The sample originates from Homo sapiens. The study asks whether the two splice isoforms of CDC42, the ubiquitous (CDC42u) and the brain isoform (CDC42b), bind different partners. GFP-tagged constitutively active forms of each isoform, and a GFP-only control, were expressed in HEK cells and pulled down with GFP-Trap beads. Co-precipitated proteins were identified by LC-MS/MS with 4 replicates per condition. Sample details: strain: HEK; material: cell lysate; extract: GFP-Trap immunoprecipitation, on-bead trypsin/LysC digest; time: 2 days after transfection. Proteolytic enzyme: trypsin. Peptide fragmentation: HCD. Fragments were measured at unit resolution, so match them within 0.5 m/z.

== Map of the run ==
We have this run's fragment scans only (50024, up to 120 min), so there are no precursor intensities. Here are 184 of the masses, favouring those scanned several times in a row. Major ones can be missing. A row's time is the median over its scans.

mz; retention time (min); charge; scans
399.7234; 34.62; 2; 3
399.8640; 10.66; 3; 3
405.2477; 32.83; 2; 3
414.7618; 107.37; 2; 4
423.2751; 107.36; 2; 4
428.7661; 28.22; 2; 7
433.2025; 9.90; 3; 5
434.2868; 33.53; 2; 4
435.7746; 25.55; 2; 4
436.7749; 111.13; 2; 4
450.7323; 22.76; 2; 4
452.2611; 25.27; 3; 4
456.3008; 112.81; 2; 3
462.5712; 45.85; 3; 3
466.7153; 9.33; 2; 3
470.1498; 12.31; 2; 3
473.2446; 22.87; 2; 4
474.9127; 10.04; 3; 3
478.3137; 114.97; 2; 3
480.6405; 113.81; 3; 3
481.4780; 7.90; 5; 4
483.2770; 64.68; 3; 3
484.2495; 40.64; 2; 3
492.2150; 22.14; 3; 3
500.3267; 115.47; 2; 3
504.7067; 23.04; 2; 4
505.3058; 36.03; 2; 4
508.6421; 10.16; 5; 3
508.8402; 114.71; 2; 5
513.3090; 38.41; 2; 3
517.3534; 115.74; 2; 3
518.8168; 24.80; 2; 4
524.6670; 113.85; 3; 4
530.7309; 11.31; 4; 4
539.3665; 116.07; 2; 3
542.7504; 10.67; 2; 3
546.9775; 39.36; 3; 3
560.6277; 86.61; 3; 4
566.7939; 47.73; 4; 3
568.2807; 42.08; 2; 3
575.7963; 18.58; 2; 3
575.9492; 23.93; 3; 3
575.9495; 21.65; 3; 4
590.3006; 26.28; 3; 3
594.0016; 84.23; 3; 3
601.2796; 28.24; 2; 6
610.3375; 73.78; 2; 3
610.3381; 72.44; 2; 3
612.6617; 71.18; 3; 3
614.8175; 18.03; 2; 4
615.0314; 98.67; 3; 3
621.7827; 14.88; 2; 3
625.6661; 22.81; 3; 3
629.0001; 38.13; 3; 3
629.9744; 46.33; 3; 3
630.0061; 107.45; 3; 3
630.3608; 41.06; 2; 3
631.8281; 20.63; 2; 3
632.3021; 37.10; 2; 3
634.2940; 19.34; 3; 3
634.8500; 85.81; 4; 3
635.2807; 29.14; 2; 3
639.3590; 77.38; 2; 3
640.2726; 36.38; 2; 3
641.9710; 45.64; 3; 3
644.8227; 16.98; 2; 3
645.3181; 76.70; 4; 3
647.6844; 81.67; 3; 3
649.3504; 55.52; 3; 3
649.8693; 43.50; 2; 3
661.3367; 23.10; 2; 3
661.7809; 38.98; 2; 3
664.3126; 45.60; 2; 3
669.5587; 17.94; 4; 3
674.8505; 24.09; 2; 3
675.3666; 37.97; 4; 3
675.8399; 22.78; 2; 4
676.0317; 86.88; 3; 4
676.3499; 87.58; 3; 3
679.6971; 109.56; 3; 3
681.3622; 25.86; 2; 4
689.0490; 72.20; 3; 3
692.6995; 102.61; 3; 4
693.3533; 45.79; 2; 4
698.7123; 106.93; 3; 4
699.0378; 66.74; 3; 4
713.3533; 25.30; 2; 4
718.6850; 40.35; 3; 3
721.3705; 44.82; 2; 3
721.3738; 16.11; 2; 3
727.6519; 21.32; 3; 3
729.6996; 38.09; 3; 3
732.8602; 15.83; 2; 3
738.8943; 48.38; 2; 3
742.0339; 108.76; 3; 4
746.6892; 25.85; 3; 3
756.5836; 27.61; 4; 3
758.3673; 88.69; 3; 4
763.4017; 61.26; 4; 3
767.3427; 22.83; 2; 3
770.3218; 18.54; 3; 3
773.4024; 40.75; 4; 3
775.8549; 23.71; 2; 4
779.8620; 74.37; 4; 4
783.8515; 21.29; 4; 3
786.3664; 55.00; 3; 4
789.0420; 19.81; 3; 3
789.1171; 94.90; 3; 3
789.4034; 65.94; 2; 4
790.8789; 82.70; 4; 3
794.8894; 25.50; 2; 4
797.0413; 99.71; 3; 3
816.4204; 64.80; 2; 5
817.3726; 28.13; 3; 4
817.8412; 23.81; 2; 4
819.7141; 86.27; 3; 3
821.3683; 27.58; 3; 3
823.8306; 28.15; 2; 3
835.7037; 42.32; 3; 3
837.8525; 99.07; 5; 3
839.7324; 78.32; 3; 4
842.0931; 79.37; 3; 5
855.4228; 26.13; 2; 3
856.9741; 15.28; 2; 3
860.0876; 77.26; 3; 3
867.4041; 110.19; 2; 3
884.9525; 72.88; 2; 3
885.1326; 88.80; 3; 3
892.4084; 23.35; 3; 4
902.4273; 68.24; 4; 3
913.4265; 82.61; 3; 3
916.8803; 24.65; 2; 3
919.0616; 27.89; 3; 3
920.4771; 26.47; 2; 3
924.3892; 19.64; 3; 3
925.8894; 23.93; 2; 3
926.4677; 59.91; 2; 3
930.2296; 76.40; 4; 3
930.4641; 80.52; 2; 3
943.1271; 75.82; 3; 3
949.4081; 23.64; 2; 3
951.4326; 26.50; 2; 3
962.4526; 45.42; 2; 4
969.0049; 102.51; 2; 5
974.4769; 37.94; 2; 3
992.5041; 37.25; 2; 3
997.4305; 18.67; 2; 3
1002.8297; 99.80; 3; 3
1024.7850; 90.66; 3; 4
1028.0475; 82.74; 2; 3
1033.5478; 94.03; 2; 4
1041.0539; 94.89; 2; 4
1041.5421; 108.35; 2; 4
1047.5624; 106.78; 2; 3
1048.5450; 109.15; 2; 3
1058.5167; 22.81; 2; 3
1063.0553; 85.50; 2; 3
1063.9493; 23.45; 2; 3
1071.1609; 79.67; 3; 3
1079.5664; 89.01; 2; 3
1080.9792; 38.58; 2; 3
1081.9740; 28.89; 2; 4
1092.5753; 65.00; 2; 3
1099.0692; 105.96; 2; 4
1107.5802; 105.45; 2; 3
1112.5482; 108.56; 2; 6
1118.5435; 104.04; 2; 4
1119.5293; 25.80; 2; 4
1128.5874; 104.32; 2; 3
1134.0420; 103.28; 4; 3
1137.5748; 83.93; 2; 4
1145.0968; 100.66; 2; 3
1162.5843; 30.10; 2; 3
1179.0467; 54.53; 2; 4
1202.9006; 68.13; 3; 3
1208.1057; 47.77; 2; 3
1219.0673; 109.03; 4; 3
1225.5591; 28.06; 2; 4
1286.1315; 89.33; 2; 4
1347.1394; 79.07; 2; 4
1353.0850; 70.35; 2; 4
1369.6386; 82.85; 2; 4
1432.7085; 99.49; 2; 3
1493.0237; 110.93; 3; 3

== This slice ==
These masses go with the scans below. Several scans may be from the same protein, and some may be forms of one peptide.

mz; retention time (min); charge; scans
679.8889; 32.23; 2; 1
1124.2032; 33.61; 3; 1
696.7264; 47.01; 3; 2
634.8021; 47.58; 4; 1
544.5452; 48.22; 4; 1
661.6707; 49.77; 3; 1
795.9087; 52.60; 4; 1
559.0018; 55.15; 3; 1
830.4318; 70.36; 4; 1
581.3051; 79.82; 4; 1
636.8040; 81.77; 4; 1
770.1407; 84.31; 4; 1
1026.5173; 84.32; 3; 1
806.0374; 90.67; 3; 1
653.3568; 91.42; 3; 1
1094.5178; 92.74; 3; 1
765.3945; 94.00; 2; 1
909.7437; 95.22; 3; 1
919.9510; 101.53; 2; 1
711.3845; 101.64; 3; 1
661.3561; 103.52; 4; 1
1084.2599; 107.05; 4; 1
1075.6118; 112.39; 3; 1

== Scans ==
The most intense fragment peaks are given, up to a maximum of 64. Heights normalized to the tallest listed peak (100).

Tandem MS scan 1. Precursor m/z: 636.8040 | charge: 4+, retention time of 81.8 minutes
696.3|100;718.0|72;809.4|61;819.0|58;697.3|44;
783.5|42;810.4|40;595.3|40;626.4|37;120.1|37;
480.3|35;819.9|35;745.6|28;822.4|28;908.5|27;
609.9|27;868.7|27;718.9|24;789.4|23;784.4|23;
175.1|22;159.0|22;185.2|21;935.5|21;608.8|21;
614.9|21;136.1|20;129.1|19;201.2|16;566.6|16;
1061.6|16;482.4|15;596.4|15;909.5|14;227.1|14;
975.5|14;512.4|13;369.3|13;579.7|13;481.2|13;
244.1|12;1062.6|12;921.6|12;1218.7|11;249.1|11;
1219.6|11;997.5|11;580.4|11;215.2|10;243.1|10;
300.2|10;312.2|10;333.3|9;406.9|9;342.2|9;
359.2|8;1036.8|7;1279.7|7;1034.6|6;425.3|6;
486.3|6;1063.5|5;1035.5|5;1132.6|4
Proposed peptide: KMEDEMDRLATNMAVITDFSAR
Match confidence: near certain
Fragment ions: 696.3 = y6, 718.0 = b12 2+, 809.4 = y7, 819.0 = b14 2+, 697.3 = y6 M+1, 783.5 = b13 2+, 810.4 = y7 M+1, 595.3 = y5, 120.1 = imm(F), 480.3 = y4, 908.5 = y8, 868.7 = b15 2+, 175.1 = y1, 596.4 = y5 M+1, 909.5 = y8 M+1, 975.5 = b17 2+, 481.2 = y4 M+1, 243.1 = b2-NH3, 333.3 = y3, 486.3 = b4-H2O, 1035.5 = b8

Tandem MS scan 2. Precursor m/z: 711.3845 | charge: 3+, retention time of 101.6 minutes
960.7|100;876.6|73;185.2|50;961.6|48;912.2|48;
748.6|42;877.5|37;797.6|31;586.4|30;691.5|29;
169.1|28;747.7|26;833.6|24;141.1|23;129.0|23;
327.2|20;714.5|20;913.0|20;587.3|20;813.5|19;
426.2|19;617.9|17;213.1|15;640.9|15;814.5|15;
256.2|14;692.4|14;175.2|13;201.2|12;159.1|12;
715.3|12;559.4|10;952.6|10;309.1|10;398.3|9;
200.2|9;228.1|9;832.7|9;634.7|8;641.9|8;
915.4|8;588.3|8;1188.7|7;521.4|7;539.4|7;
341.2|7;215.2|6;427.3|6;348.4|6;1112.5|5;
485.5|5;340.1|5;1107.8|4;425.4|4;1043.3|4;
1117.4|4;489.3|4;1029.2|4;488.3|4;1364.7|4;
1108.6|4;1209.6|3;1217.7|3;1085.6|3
Proposed peptide: VIPASAVIFGMAVECAEIRR
Match confidence: very likely
Fragment ions: 960.7 = y18 2+, 876.6 = y7 or y16 2+, 185.2 = a2, 912.2 = y17 2+, 797.6 = y14 2+, 691.5 = y12 2+, 747.7 = y6, 617.9 = y11 2+, 213.1 = b2, 640.9 = y18 3+, 175.2 = y1, 521.4 = b6-H2O, 539.4 = b6, 488.3 = y8 2+, 1217.7 = y11-NH3

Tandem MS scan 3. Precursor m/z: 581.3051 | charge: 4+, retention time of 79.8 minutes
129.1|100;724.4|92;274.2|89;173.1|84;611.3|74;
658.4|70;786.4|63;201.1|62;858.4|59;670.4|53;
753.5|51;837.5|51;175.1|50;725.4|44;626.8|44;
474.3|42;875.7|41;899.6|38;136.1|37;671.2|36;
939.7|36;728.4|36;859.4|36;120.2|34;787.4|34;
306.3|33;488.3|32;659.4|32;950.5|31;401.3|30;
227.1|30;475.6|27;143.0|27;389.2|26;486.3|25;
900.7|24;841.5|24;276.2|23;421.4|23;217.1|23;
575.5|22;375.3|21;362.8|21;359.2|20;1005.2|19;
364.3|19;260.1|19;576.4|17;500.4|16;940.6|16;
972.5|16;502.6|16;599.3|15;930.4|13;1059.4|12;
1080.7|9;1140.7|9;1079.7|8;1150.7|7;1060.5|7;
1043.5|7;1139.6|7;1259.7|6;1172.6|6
Proposed peptide: LSIMKDEPEEAELILHDALR
Match confidence: near certain
Fragment ions: 724.4 = y6, 173.1 = a2, 611.3 = y5, 201.1 = b2, 670.4 = b6-H2O or y17 3+, 753.5 = y13 2+, 837.5 = y7, 175.1 = y1, 725.4 = y6 M+1, 626.8 = y16 3+, 474.3 = y4, 875.7 = y15 2+, 939.7 = y16 2+, 306.3 = y5 2+, 950.5 = y8, 362.8 = y6 2+, 359.2 = y3, 1005.2 = y17 2+, 502.6 = y13 3+, 930.4 = y16-H2O 2+, 1079.7 = y9, 1150.7 = y10, 1043.5 = b9, 1172.6 = b10

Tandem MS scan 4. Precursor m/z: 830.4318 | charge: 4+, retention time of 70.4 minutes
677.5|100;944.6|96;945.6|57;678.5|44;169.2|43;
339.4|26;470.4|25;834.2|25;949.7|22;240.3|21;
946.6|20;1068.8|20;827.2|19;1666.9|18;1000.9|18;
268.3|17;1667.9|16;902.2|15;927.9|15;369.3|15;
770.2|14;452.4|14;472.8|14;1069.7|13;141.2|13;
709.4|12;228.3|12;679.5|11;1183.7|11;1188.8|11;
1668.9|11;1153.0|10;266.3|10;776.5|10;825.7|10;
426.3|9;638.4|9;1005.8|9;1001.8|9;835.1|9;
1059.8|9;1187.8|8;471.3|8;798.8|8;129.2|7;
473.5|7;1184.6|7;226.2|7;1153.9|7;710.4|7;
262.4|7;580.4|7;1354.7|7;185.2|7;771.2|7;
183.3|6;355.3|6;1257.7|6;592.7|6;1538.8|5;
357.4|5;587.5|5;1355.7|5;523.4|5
Proposed peptide: GAPSPGVLGPHASEPQLAPPACTPAAPAVPGPPGPR
Match confidence: very likely
Fragment ions: 677.5 = y7, 944.6 = y10, 945.6 = y10 M+1, 678.5 = y7 M+1, 339.4 = y7 2+, 834.2 = b18 2+, 1068.8 = b23 2+, 827.2 = y18 2+, 1666.9 = b18, 1667.9 = b18 M+1, 472.8 = y10 2+, 1183.7 = y13, 1153.0 = b25 2+, 776.5 = y8, 426.3 = y4, 1059.8 = b23-H2O 2+, 798.8 = b17 2+, 129.2 = b2, 1184.6 = y13 M+1, 226.2 = b3, 262.4 = y5 2+, 580.4 = y6, 1354.7 = b15, 1257.7 = b14, 592.7 = y13 2+, 1355.7 = b15 M+1, 523.4 = y5

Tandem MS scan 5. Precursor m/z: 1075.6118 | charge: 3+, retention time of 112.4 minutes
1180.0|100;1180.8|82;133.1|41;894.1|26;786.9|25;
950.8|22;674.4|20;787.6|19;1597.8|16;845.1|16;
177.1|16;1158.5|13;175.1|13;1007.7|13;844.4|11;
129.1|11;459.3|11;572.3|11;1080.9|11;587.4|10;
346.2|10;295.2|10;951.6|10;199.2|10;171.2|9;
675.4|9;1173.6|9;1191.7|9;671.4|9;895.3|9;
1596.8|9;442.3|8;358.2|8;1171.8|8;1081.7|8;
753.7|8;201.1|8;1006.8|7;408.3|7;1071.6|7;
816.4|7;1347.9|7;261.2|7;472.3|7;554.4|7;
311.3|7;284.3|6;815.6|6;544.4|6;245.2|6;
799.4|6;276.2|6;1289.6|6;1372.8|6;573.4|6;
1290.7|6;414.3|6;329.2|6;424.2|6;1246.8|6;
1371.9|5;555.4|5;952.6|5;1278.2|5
Proposed peptide: unknown

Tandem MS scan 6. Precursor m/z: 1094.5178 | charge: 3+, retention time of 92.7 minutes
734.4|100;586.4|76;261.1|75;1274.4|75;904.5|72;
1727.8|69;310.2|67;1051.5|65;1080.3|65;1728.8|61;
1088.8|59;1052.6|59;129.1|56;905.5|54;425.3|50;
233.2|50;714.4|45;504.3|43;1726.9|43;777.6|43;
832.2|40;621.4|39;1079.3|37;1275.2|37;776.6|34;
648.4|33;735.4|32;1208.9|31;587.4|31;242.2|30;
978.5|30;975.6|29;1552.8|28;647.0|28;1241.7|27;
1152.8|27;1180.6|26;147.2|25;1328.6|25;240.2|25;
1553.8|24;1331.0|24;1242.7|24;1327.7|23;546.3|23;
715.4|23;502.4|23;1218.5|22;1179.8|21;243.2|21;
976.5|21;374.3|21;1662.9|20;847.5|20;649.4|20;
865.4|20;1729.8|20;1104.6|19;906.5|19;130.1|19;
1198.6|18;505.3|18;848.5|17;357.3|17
Proposed peptide: KEFTDLMIEMEDQTNDVHEAGIPVLDYK via the M+1 peak
Match confidence: likely
Alternative assignments: KEFTDLMIEMEDQTN(+0.98)DVHEAGIPVLDYK (long shot)
Fragment ions for the leading candidate: 734.4 = y6 or b6, 1274.4 = y22 2+ or b22 2+, 904.5 = y8, 310.2 = y2, 1051.5 = y27 3+, 425.3 = y3, 621.4 = b5, 1208.9 = y21 2+, 978.5 = b8, 975.6 = y9, 1552.8 = y14-NH3, 1241.7 = y11, 147.2 = y1, 240.2 = b2-H2O, 1553.8 = y14-NH3 M+1, 1331.0 = y23 2+, 1242.7 = y11 M+1, 976.5 = y9 M+1, 847.5 = y7 or b7-H2O, 865.4 = b7, 1104.6 = y10

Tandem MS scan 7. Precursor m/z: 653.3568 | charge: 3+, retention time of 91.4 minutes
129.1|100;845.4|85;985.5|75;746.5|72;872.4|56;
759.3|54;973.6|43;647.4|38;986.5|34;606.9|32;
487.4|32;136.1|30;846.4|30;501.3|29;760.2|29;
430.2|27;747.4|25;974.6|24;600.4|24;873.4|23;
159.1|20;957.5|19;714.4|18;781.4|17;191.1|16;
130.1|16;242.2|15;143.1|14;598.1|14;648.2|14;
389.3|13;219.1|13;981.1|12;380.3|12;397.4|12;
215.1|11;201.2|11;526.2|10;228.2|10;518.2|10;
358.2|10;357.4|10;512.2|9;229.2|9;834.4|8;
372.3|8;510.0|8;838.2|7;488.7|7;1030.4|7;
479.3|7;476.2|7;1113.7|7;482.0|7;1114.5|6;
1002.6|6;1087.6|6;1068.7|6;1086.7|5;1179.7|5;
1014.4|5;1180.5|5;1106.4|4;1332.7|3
Proposed peptide: REATADDLIKVVEELTR
Match confidence: near certain
Fragment ions: 129.1 = a1, 845.4 = y7, 985.5 = b9, 746.5 = y6, 872.4 = b8, 759.3 = b7, 973.6 = y8, 647.4 = y5, 986.5 = b9 M+1, 606.9 = b11 2+, 487.4 = y8 2+, 846.4 = y7 M+1, 760.2 = b7 M+1, 430.2 = a4, 747.4 = y6 M+1, 974.6 = y8 M+1, 600.4 = y10 2+, 873.4 = b8 M+1, 648.2 = y5 M+1, 389.3 = y3, 380.3 = b7 2+, 518.2 = y4, 512.2 = b5-NH3, 372.3 = y3-NH3 or b10 3+, 1113.7 = b10, 1068.7 = y9-H2O, 1086.7 = y9

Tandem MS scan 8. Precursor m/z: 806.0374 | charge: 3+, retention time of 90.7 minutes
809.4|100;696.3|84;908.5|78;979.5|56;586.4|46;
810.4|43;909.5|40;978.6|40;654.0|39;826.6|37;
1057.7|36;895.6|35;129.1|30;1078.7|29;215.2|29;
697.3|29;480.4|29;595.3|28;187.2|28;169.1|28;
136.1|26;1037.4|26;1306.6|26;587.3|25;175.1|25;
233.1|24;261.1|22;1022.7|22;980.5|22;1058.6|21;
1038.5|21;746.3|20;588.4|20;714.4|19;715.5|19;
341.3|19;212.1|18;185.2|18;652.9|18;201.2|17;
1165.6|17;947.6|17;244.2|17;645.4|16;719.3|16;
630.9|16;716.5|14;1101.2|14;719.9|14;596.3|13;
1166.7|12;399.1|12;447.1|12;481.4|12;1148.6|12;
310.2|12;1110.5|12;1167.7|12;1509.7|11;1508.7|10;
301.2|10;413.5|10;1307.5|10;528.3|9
Against scan 1, this peptide measures about 128.10 Da lighter. Shared peaks include scan 1's y1, y4, y5, y6, y7 and y8. Shifted by that mass, divided by the ion's charge: that scan's b12 2+ to 654.0 (b11 2+ here), b13 2+ to 719.3 (b12 2+ here).
Proposed peptide: MEDEMDRLATNMAVITDFSAR
Match confidence: near certain
Fragment ions: 809.4 = y7, 696.3 = y6, 908.5 = y8, 979.5 = y9, 810.4 = y7 M+1, 909.5 = y8 M+1, 654.0 = b11 2+, 1078.7 = y19 2+, 697.3 = y6 M+1, 480.4 = y4, 595.3 = y5, 1306.6 = b11, 175.1 = y1, 233.1 = a2, 261.1 = b2, 980.5 = y9 M+1, 947.6 = y17-H2O 2+, 719.3 = b12 2+, 596.3 = y5 M+1, 481.4 = y4 M+1, 1110.5 = y10, 1509.7 = y14, 1508.7 = b13, 1307.5 = b11 M+1

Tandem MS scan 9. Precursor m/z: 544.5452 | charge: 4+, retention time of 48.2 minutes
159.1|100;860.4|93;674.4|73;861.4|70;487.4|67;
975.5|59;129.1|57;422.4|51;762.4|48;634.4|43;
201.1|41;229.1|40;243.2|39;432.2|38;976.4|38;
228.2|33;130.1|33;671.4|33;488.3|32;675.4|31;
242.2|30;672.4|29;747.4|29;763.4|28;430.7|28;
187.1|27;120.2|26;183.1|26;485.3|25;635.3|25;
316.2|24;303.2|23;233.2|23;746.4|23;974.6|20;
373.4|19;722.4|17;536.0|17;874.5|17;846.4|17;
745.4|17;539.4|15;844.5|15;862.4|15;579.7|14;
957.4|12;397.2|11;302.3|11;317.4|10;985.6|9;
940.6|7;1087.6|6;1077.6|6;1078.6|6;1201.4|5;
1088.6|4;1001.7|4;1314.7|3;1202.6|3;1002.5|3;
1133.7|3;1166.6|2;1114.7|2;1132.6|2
Proposed peptide: VQLKQEDGSLCLVQFPSRK
Match confidence: very likely
Fragment ions: 487.4 = y4, 129.1 = y1-H2O, 762.4 = y6, 634.4 = y5, 228.2 = b2, 763.4 = y6 M+1, 120.2 = imm(F), 303.2 = y2, 974.6 = y8 or y17 2+, 745.4 = y6-NH3, 539.4 = y9 2+, 844.5 = y7-NH3, 985.6 = b9, 1077.6 = y9, 1314.7 = b12

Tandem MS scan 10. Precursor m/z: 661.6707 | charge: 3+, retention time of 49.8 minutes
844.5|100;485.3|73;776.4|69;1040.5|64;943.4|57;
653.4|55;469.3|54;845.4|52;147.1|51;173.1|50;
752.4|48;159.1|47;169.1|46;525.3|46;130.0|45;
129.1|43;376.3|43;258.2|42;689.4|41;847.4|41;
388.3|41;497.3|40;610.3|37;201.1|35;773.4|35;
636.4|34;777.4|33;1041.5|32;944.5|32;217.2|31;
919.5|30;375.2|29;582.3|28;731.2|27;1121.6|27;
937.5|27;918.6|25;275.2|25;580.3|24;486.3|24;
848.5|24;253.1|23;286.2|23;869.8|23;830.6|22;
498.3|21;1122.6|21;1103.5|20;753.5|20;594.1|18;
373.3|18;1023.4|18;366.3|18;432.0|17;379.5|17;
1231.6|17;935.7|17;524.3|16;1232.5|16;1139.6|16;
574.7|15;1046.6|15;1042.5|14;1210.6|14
Proposed peptide: LMDHIYAVCGQVQHLQK
Match confidence: very likely
Fragment ions: 844.5 = b7, 1040.5 = y9, 943.4 = b8, 653.4 = y5, 469.3 = y8 2+, 845.4 = b7 M+1, 147.1 = y1, 752.4 = y6, 525.3 = y4, 129.1 = y1-H2O, 388.3 = y3, 497.3 = b4, 610.3 = b5, 773.4 = b6, 1041.5 = y9 M+1, 944.5 = b8 M+1, 217.2 = a2, 582.3 = a5, 937.5 = y8, 275.2 = y2, 580.3 = y15 3+, 869.8 = y15 2+, 1103.5 = b10, 753.5 = y6 M+1, 1231.6 = b11, 935.7 = y16 2+, 1232.5 = b11 M+1, 1139.6 = y10, 1046.6 = b9, 1210.6 = y11

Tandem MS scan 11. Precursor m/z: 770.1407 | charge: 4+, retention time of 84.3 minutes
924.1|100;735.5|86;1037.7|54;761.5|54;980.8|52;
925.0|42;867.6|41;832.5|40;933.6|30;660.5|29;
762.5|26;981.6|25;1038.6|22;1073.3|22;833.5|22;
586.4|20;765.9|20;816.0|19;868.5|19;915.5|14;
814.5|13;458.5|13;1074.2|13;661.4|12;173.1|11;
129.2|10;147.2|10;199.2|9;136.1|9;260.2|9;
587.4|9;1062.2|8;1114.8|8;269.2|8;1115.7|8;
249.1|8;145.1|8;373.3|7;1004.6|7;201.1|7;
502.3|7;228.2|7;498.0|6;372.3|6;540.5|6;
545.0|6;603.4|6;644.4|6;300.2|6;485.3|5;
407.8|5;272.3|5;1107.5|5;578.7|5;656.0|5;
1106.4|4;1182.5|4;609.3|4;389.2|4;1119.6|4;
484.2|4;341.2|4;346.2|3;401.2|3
Proposed peptide: LWGDHGQEALESAHVCLINATATGTEILK
Match confidence: very likely
Fragment ions: 924.1 = b17 2+, 1037.7 = b19 2+, 761.5 = y7, 980.8 = b18 2+, 867.6 = b16 2+, 832.5 = y8, 933.6 = y9, 660.5 = y6, 762.5 = y7 M+1, 1073.3 = b20 2+, 833.5 = y8 M+1, 586.4 = y5-NH3, 765.9 = prec-H2O 4+, 816.0 = b15 2+, 814.5 = y8-H2O, 661.4 = y6 M+1, 129.2 = y1-H2O, 147.2 = y1, 260.2 = y2, 587.4 = y5-NH3 M+1, 1114.8 = b21-H2O 2+, 373.3 = y3, 1004.6 = y10, 502.3 = y4, 498.0 = b9 2+, 603.4 = y5, 300.2 = b2, 485.3 = y4-NH3, 272.3 = a2, 1107.5 = b10, 609.3 = b5

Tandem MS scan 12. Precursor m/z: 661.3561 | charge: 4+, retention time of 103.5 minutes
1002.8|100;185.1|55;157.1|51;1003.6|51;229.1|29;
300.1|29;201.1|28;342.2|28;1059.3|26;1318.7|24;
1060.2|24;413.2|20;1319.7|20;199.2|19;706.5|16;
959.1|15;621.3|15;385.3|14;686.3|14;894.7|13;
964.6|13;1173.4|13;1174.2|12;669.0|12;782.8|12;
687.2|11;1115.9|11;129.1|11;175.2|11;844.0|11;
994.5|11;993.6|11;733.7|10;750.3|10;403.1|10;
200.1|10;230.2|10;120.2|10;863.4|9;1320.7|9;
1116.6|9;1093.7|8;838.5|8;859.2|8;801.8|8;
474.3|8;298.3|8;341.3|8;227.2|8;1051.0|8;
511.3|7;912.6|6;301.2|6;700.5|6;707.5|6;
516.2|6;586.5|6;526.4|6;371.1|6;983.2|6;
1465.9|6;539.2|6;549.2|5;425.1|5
Proposed peptide: IALDLISEANHFPKETLEFWLR
Match confidence: near certain
Fragment ions: 1002.8 = y16 2+, 185.1 = b2, 157.1 = a2 or y1-H2O, 1059.3 = y17 2+, 1318.7 = y10, 413.2 = b4, 1319.7 = y10 M+1, 706.5 = y17 3+, 959.1 = y15 2+, 621.3 = y4, 385.3 = a4, 894.7 = y14 2+, 964.6 = y7, 1173.4 = y19 2+, 669.0 = y16 3+ or b18-H2O 3+, 1115.9 = y18 2+, 175.2 = y1, 844.0 = y21 3+, 993.6 = y16-H2O 2+, 733.7 = y11 2+, 750.3 = y5, 120.2 = imm(F), 863.4 = y6, 1093.7 = y8, 859.2 = y13 2+, 801.8 = y12 2+, 474.3 = y3, 298.3 = b3, 526.4 = b5, 1465.9 = y11

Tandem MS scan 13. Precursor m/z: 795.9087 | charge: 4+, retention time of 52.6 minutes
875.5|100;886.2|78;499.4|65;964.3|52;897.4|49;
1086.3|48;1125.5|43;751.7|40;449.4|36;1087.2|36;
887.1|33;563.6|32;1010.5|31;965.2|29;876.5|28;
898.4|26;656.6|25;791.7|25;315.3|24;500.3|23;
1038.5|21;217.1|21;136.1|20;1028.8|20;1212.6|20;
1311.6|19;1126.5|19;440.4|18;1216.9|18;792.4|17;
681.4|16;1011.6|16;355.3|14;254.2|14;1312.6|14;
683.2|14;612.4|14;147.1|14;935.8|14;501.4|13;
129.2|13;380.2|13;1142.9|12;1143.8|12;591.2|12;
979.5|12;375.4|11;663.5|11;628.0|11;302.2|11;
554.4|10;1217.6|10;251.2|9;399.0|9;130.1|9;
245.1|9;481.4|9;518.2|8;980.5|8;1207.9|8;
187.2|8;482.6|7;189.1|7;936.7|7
Proposed peptide: RPTPNDDTLDEGVGLVHSNIATEHIPSPAK
Match confidence: very likely
Fragment ions: 886.2 = y17 2+, 499.4 = y5, 964.3 = y19 2+, 897.4 = b8, 1086.3 = y21 2+, 1125.5 = b10, 751.7 = y14 2+, 449.4 = b8 2+, 563.6 = b10 2+, 1010.5 = b9, 898.4 = b8 M+1, 656.6 = b12 2+, 791.7 = prec-H2O 4+, 315.3 = y3, 500.3 = y5 M+1, 1028.8 = y20 2+, 1311.6 = b12, 1126.5 = b10 M+1, 1216.9 = b23 2+, 681.4 = b6, 1011.6 = b9 M+1, 355.3 = b3, 254.2 = b2, 1312.6 = b12 M+1, 683.2 = y13 2+, 612.4 = y6, 147.1 = y1, 935.8 = y18 2+, 129.2 = a1 or y1-H2O, 1142.9 = y22 2+, 591.2 = y17 3+, 979.5 = y9, 375.4 = y7 2+, 628.0 = b11 2+, 399.0 = b7 2+, 980.5 = y9 M+1

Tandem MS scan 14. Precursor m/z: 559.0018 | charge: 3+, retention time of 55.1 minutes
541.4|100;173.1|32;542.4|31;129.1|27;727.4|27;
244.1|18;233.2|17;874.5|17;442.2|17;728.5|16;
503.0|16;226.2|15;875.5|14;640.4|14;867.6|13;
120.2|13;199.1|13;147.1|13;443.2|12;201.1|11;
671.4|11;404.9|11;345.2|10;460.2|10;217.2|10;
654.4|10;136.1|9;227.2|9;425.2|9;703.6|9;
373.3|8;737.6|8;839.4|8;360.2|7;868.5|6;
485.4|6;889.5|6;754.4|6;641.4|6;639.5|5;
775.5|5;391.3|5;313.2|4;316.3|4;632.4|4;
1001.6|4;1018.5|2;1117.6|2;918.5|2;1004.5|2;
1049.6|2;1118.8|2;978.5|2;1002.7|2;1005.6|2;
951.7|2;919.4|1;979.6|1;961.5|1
Proposed peptide: VGIKDIAGIHLPTNVK
Match confidence: near certain
Fragment ions: 541.4 = y5-NH3, 542.4 = y5-NH3 M+1, 129.1 = a2 or y1-H2O, 503.0 = b10 2+, 867.6 = b9, 147.1 = y1, 671.4 = y6, 404.9 = y7 2+, 654.4 = y6-NH3, 425.2 = b9-H2O 2+, 703.6 = y13 2+, 373.3 = b11 3+, 360.2 = y3, 868.5 = b9 M+1, 485.4 = a5, 754.4 = b8, 639.5 = y12 2+, 1117.6 = b11, 1004.5 = b10, 1049.6 = y10, 1118.8 = b11 M+1, 978.5 = y9, 979.6 = y9 M+1

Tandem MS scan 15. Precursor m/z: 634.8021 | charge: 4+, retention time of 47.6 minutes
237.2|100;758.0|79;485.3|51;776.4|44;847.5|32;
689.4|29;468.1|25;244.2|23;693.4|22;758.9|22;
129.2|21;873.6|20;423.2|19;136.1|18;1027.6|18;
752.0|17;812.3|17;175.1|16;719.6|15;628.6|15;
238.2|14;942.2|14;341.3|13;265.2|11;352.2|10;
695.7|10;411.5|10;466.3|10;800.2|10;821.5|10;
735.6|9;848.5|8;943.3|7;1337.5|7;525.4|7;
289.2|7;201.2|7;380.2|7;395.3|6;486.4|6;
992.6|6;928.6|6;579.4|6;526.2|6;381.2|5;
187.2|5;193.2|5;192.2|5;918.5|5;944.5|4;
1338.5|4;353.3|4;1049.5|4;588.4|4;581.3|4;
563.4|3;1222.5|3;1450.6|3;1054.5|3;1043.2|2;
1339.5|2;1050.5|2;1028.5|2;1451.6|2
Proposed peptide: TYDATTHFETTCDDIKNIYKR via the M+1 peak
Match confidence: very likely
Fragment ions: 237.2 = a2, 758.0 = y19 3+, 468.1 = y7 2+, 693.4 = y5, 873.6 = y14 2+, 423.2 = a4 or y10 3+, 136.1 = imm(Y), 812.3 = y20 3+, 175.1 = y1, 719.6 = y18 3+, 628.6 = y15 3+, 942.2 = y15 2+, 265.2 = b2, 352.2 = a3, 695.7 = y17 3+, 411.5 = y6 2+, 466.3 = y3, 800.2 = y13 2+, 821.5 = y6, 735.6 = y12 2+, 525.4 = y8 2+, 380.2 = b3, 992.6 = y16 2+, 579.4 = y4, 1043.2 = y17 2+

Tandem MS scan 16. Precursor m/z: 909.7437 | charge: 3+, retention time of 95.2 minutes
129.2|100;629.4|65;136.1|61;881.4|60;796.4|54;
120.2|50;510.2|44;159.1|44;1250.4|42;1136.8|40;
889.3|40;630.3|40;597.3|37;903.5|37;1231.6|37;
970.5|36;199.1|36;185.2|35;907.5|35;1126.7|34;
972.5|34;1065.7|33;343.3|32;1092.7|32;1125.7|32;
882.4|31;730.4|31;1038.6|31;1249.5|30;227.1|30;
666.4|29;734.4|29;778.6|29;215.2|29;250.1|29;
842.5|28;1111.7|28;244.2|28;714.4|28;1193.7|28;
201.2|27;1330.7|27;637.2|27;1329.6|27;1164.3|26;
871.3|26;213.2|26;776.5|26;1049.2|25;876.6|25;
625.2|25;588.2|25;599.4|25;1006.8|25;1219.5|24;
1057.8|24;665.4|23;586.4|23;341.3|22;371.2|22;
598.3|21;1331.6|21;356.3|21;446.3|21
Proposed peptide: EGNDKDFTLNDFGFMIFHSPYCK via the M+2 peak
Match confidence: very likely
Fragment ions: 129.2 = y1-H2O, 136.1 = imm(Y), 881.4 = y7, 796.4 = y13 2+, 120.2 = imm(F), 510.2 = y4, 159.1 = a2, 889.3 = b8-H2O, 597.3 = y5, 907.5 = b8, 1125.7 = y9, 882.4 = y7 M+1, 1249.5 = b11, 734.4 = y6, 250.1 = y2, 1330.7 = y11 M+1, 1329.6 = y11, 625.2 = b11 2+, 665.4 = y11 2+

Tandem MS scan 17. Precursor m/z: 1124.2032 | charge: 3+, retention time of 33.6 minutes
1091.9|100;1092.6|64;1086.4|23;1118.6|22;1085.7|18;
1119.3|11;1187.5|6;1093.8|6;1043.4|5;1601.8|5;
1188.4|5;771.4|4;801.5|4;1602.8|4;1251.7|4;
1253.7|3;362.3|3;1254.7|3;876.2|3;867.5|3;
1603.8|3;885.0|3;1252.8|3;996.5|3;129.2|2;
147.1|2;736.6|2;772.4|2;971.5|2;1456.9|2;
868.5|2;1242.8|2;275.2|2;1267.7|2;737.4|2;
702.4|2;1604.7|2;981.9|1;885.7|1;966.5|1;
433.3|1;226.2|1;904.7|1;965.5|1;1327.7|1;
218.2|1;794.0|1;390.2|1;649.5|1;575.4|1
Proposed peptide: EGSGGPQESSRDKRPLSGPDVGT(+79.97)PQPAGLASGAK
Match confidence: long shot
Alternative assignments: EGSGGPQESSRDKRPLS(+79.97)GPDVGTPQPAGLASGAK (long shot); EGS(+79.97)GGPQESSRDKRPLSGPDVGTPQPAGLASGAK (long shot); EGSGGPQESS(+79.97)RDKRPLSGPDVGTPQPAGLASGAK (long shot)
The doubt is over which residue is modified.
Fragment ions for the leading candidate: 1091.9 = prec-H3PO4 3+, 1092.6 = y22 2+, 1118.6 = prec-H2O 3+, 771.4 = y9, 1251.7 = b25-H3PO4 2+, 362.3 = y4, 885.0 = b17 2+, 996.5 = y11, 147.1 = y1, 736.6 = b14 2+, 772.4 = y9 M+1, 971.5 = b30-H3PO4 3+, 275.2 = y3

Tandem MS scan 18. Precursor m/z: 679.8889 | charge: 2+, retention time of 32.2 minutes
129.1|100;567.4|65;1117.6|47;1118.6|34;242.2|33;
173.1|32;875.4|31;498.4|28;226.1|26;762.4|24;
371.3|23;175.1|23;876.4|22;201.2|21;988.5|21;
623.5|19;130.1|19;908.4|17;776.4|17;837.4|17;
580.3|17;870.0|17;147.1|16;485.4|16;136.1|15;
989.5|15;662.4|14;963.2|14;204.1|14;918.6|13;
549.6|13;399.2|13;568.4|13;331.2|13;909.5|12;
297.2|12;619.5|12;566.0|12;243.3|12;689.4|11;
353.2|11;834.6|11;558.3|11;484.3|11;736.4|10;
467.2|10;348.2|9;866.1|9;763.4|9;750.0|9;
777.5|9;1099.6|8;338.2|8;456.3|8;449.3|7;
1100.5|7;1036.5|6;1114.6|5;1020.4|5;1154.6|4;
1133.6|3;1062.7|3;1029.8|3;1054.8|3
Proposed peptide: LKEIICEQAAIK
Match confidence: very likely
Fragment ions: 129.1 = y1-H2O, 1117.6 = y10, 1118.6 = y10 M+1, 242.2 = b2, 875.4 = y8, 762.4 = y7, 371.3 = b3, 876.4 = y8 M+1, 988.5 = y9, 623.5 = y11 2+, 580.3 = b5-NH3, 147.1 = y1, 989.5 = y9 M+1, 331.2 = y3, 353.2 = b3-H2O, 484.3 = b4, 467.2 = b4-NH3, 763.4 = y7 M+1, 1099.6 = b10, 456.3 = a4

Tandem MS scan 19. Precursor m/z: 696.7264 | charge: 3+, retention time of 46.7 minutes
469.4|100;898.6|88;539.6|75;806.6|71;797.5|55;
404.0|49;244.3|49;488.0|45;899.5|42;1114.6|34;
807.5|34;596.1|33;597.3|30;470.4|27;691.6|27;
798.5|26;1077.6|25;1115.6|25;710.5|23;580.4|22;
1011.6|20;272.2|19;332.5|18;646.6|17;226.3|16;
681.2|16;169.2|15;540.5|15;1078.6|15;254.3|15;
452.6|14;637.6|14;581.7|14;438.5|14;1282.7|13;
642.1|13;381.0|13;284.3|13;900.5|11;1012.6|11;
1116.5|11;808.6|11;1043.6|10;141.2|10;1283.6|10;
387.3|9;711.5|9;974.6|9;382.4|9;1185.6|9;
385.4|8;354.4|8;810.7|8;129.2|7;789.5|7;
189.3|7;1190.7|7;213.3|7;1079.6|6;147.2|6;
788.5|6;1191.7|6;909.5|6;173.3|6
Proposed peptide: RPKPLVDPACITSIQPGAPK
Match confidence: very likely
Fragment ions: 469.4 = y5, 898.6 = y9, 539.6 = b10 2+, 806.6 = b7, 797.5 = y8, 404.0 = b7 2+, 244.3 = y2, 488.0 = b9 2+, 899.5 = y9 M+1, 1114.6 = y11, 807.5 = b7 M+1, 596.1 = b11 2+, 470.4 = y5 M+1, 691.6 = b6, 798.5 = y8 M+1, 1077.6 = b10, 1115.6 = y11 M+1, 710.5 = y7, 580.4 = y6-NH3, 1011.6 = y10, 646.6 = b12 2+, 681.2 = b13-H2O 2+, 1078.6 = b10 M+1, 254.3 = b2, 452.6 = b8 2+, 637.6 = b12-H2O 2+, 1282.7 = y13, 642.1 = y13 2+, 1012.6 = y10 M+1, 1283.6 = y13 M+1, 711.5 = y7 M+1, 974.6 = b9, 382.4 = b3, 1185.6 = y12, 810.7 = b15 2+, 789.5 = b7-NH3, 1190.7 = b11, 147.2 = y1, 788.5 = b7-H2O, 1191.7 = b11 M+1

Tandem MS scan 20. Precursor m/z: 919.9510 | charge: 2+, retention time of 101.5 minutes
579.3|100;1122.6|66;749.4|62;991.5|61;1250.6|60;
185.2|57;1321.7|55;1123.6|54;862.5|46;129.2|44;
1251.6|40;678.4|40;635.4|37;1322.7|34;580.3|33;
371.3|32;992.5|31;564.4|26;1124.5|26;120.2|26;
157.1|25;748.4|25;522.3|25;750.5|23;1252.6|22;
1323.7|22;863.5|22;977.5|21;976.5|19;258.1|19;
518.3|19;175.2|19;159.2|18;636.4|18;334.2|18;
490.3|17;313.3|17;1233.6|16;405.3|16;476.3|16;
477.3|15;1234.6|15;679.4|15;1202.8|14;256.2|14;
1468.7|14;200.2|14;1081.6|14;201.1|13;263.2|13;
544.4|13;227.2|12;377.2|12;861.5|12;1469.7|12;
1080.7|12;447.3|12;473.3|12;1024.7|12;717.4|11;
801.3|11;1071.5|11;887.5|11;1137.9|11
Proposed peptide: LAADFAQMELAVGPFCR
Match confidence: very likely
Fragment ions: 579.3 = y5, 1122.6 = y10, 749.4 = y7, 991.5 = y9, 1250.6 = y11, 185.2 = b2, 1321.7 = y12, 1123.6 = y10 M+1, 862.5 = y8, 1251.6 = y11 M+1, 678.4 = y6, 1322.7 = y12 M+1, 580.3 = y5 M+1, 371.3 = b4, 992.5 = y9 M+1, 120.2 = imm(F), 157.1 = y1-H2O or a2, 522.3 = y4, 750.5 = y7 M+1, 977.5 = b9, 518.3 = b5, 175.2 = y1, 490.3 = a5, 1233.6 = y11-NH3, 1234.6 = y11-NH3 M+1, 679.4 = y6 M+1, 256.2 = b3, 1468.7 = y13, 1469.7 = y13 M+1, 717.4 = b7

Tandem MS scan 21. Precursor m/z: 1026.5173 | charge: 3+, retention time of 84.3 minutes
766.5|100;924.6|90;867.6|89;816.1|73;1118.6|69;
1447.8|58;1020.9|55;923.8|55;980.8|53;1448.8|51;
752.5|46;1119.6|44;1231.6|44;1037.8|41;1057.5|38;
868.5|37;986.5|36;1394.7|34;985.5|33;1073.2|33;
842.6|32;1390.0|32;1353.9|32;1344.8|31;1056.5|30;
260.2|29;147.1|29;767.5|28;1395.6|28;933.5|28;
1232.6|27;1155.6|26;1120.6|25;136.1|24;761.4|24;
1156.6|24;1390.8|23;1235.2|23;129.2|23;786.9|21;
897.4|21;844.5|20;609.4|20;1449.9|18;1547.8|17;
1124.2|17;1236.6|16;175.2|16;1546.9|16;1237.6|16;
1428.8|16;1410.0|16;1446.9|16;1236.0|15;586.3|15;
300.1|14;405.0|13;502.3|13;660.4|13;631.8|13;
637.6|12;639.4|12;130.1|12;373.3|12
The same neutral mass as scan 11, in a different charge state and at about the same time. Recurring here: that scan's b20 2+, y1, y2, y3, y4, y6, y7 and y9.
Proposed peptide: LWGDHGQEALESAHVCLINATATGTEILK
Match confidence: very likely
Fragment ions: 766.5 = b14 2+, 867.6 = b16 2+, 816.1 = b15 2+, 1118.6 = y11, 1447.8 = y14, 923.8 = b17 2+, 980.8 = b18 2+, 1448.8 = y14 M+1, 1119.6 = y11 M+1, 1231.6 = y12, 1037.8 = b19 2+, 986.5 = y19 2+, 1394.7 = b13, 1073.2 = b20 2+, 842.6 = y16 2+, 1390.0 = y27 2+, 1344.8 = y13, 260.2 = y2, 147.1 = y1, 1395.6 = b13 M+1, 933.5 = y9, 1232.6 = y12 M+1, 761.4 = y7, 1235.2 = y24 2+, 609.4 = b5, 1547.8 = y15 M+1, 1236.6 = b11, 1546.9 = y15, 1237.6 = b11 M+1, 1410.0 = b27 2+, 586.3 = y5-NH3, 300.1 = b2, 502.3 = y4, 660.4 = y6, 373.3 = y3

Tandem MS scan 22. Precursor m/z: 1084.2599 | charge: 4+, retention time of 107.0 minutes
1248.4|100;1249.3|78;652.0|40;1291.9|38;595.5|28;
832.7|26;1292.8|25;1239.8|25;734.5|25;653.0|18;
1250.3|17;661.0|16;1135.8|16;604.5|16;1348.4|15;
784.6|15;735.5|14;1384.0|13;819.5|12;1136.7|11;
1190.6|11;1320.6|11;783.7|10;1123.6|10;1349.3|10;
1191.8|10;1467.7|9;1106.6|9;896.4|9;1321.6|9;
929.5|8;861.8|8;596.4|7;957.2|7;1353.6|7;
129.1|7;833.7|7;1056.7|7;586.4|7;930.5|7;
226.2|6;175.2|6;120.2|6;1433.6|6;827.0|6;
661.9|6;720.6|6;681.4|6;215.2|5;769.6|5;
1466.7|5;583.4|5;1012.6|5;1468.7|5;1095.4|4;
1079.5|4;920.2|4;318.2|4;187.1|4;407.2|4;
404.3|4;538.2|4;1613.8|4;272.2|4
Proposed peptide: SSECMKDDPITLFVALSPQ[+0.9840]GTAQGELFLDDGHTFNYQTR via the M+1 peak
Match confidence: toss-up
Alternative assignments: SSECMKDDPITLFVALSPQGTAQ[+0.9840]GELFLDDGHTFNYQTR via the M+1 peak (long shot); SSECMKDDPITLFVALSPQGTAQGELFLDDGHTFNYQTR via the M+2 peak (long shot)
Deamidation and a 13C precursor both add about 1 Da.
Fragment ions for the leading candidate: 1248.4 = y22 2+, 652.0 = b12-H2O 2+, 1291.9 = y23 2+, 595.5 = b11-H2O 2+, 832.7 = y22 3+, 1239.8 = b24 2+ or y22-H2O 2+, 734.5 = b13 2+, 661.0 = b12 2+, 1135.8 = y20 2+ or b32 3+, 604.5 = b11 2+, 1348.4 = y24 2+, 1384.0 = y25 2+, 819.5 = b15 2+, 1190.6 = b11-NH3, 1320.6 = b12, 783.7 = b14 2+, 1123.6 = y9, 1191.8 = b11-NH3 M+1, 1467.7 = b13, 1106.6 = b10 or y9-NH3, 896.4 = b8, 1321.6 = b12 M+1, 929.5 = y7, 861.8 = y23 3+, 957.2 = y16 2+, 1353.6 = y11, 1056.7 = y18 2+, 120.2 = imm(F), 1433.6 = y26 2+, 681.4 = y5, 1466.7 = y12, 1468.7 = b13 M+1, 407.2 = b4, 404.3 = y3, 538.2 = b5, 1613.8 = y13

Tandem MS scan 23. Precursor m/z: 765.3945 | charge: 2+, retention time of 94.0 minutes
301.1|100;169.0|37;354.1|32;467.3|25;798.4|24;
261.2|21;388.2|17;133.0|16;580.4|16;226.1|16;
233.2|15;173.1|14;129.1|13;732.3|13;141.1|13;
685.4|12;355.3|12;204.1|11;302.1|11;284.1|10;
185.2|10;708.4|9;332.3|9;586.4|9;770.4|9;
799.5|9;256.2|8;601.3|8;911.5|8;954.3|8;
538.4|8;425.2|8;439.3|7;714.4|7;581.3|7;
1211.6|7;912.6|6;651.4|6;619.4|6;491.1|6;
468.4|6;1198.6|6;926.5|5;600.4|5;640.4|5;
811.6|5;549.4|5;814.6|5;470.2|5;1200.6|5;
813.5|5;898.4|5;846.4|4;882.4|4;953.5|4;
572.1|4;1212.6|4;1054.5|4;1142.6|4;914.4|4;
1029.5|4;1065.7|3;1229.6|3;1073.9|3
Proposed peptide: LFAPQQILQCSPAN
Match confidence: very likely
Fragment ions: 301.1 = y3, 798.4 = b7, 261.2 = b2, 388.2 = y4, 133.0 = y1, 233.2 = a2, 732.3 = y7, 685.4 = b6, 204.1 = y2, 284.1 = y3-NH3, 332.3 = b3, 799.5 = b7 M+1, 601.3 = y6-H2O, 911.5 = b8, 714.4 = y7-H2O, 1211.6 = b11-H2O, 912.6 = b8 M+1, 619.4 = y6, 491.1 = y5, 1198.6 = y11, 1142.6 = b10, 1229.6 = b11

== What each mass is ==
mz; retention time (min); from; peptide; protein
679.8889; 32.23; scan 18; LKEIICEQAAIK; EXOC4
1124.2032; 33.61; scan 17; EGSGGPQESSRDKRPLSGPDVGT(+79.97)PQPAGLASGAK (only a guess); PAK4, if the peptide is right
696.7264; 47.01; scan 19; RPKPLVDPACITSIQPGAPK; PAK4
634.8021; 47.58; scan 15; TYDATTHFETTCDDIKNIYKR via the M+1 peak; GDI2
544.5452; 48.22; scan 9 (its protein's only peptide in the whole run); VQLKQEDGSLCLVQFPSRK; SRP19 (rests on one peptide)
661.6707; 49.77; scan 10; LMDHIYAVCGQVQHLQK; COG5
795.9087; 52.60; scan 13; RPTPNDDTLDEGVGLVHSNIATEHIPSPAK; HMGCS1
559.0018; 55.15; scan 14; VGIKDIAGIHLPTNVK; PRMT9
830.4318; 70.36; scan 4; GAPSPGVLGPHASEPQLAPPACTPAAPAVPGPPGPR; PAK4
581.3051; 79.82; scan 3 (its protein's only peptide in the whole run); LSIMKDEPEEAELILHDALR; TTC19 (rests on one peptide)
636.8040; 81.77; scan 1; KMEDEMDRLATNMAVITDFSAR; VPS51
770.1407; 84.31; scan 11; LWGDHGQEALESAHVCLINATATGTEILK; NAE1
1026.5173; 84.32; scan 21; LWGDHGQEALESAHVCLINATATGTEILK; NAE1
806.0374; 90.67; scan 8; MEDEMDRLATNMAVITDFSAR; VPS51
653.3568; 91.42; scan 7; REATADDLIKVVEELTR; DDB1
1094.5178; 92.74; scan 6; KEFTDLMIEMEDQTNDVHEAGIPVLDYK via the M+1 peak (modification uncertain); PLXNB2
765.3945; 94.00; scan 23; LFAPQQILQCSPAN; TK1
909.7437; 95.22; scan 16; EGNDKDFTLNDFGFMIFHSPYCK via the M+2 peak; HMGCS1
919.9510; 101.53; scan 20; LAADFAQMELAVGPFCR; COG5
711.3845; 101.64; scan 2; VIPASAVIFGMAVECAEIRR; PRMT9
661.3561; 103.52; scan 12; IALDLISEANHFPKETLEFWLR; PRMT9
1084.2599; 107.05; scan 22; SSECMKDDPITLFVALSPQ[+0.9840]GTAQGELFLDDGHTFNYQTR via the M+1 peak (uncertain); GANAB
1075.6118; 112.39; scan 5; unknown; -

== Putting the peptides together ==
- Scans 1 and 8: 2 peptides of Vacuolar protein sorting-associated protein 51 homolog (VPS51, Q9UID3). These scans cover residues 131-152 of its 782 residues.
- Scans 2, 12 and 14: 3 peptides of Protein arginine N-methyltransferase 9 (PRMT9, Q6P2P2). These scans cover residues 296-315, 319-334 and 617-638 of its 845 residues.
- Scans 4 and 19: 2 peptides of Serine/threonine-protein kinase PAK 4 (PAK4, O96013). These scans cover residues 49-68 and 255-290 of its 591 residues. Scan 17 may belong here too.
- Scans 10 and 20: 2 peptides of Conserved oligomeric Golgi complex subunit 5 (COG5, Q9UP83). These scans cover residues 337-353 and 722-738 of its 860 residues.
- Scans 13 and 16: 2 peptides of Hydroxymethylglutaryl-CoA synthase, cytoplasmic (HMGCS1, Q01581). These scans cover residues 247-269 and 469-498 of its 520 residues.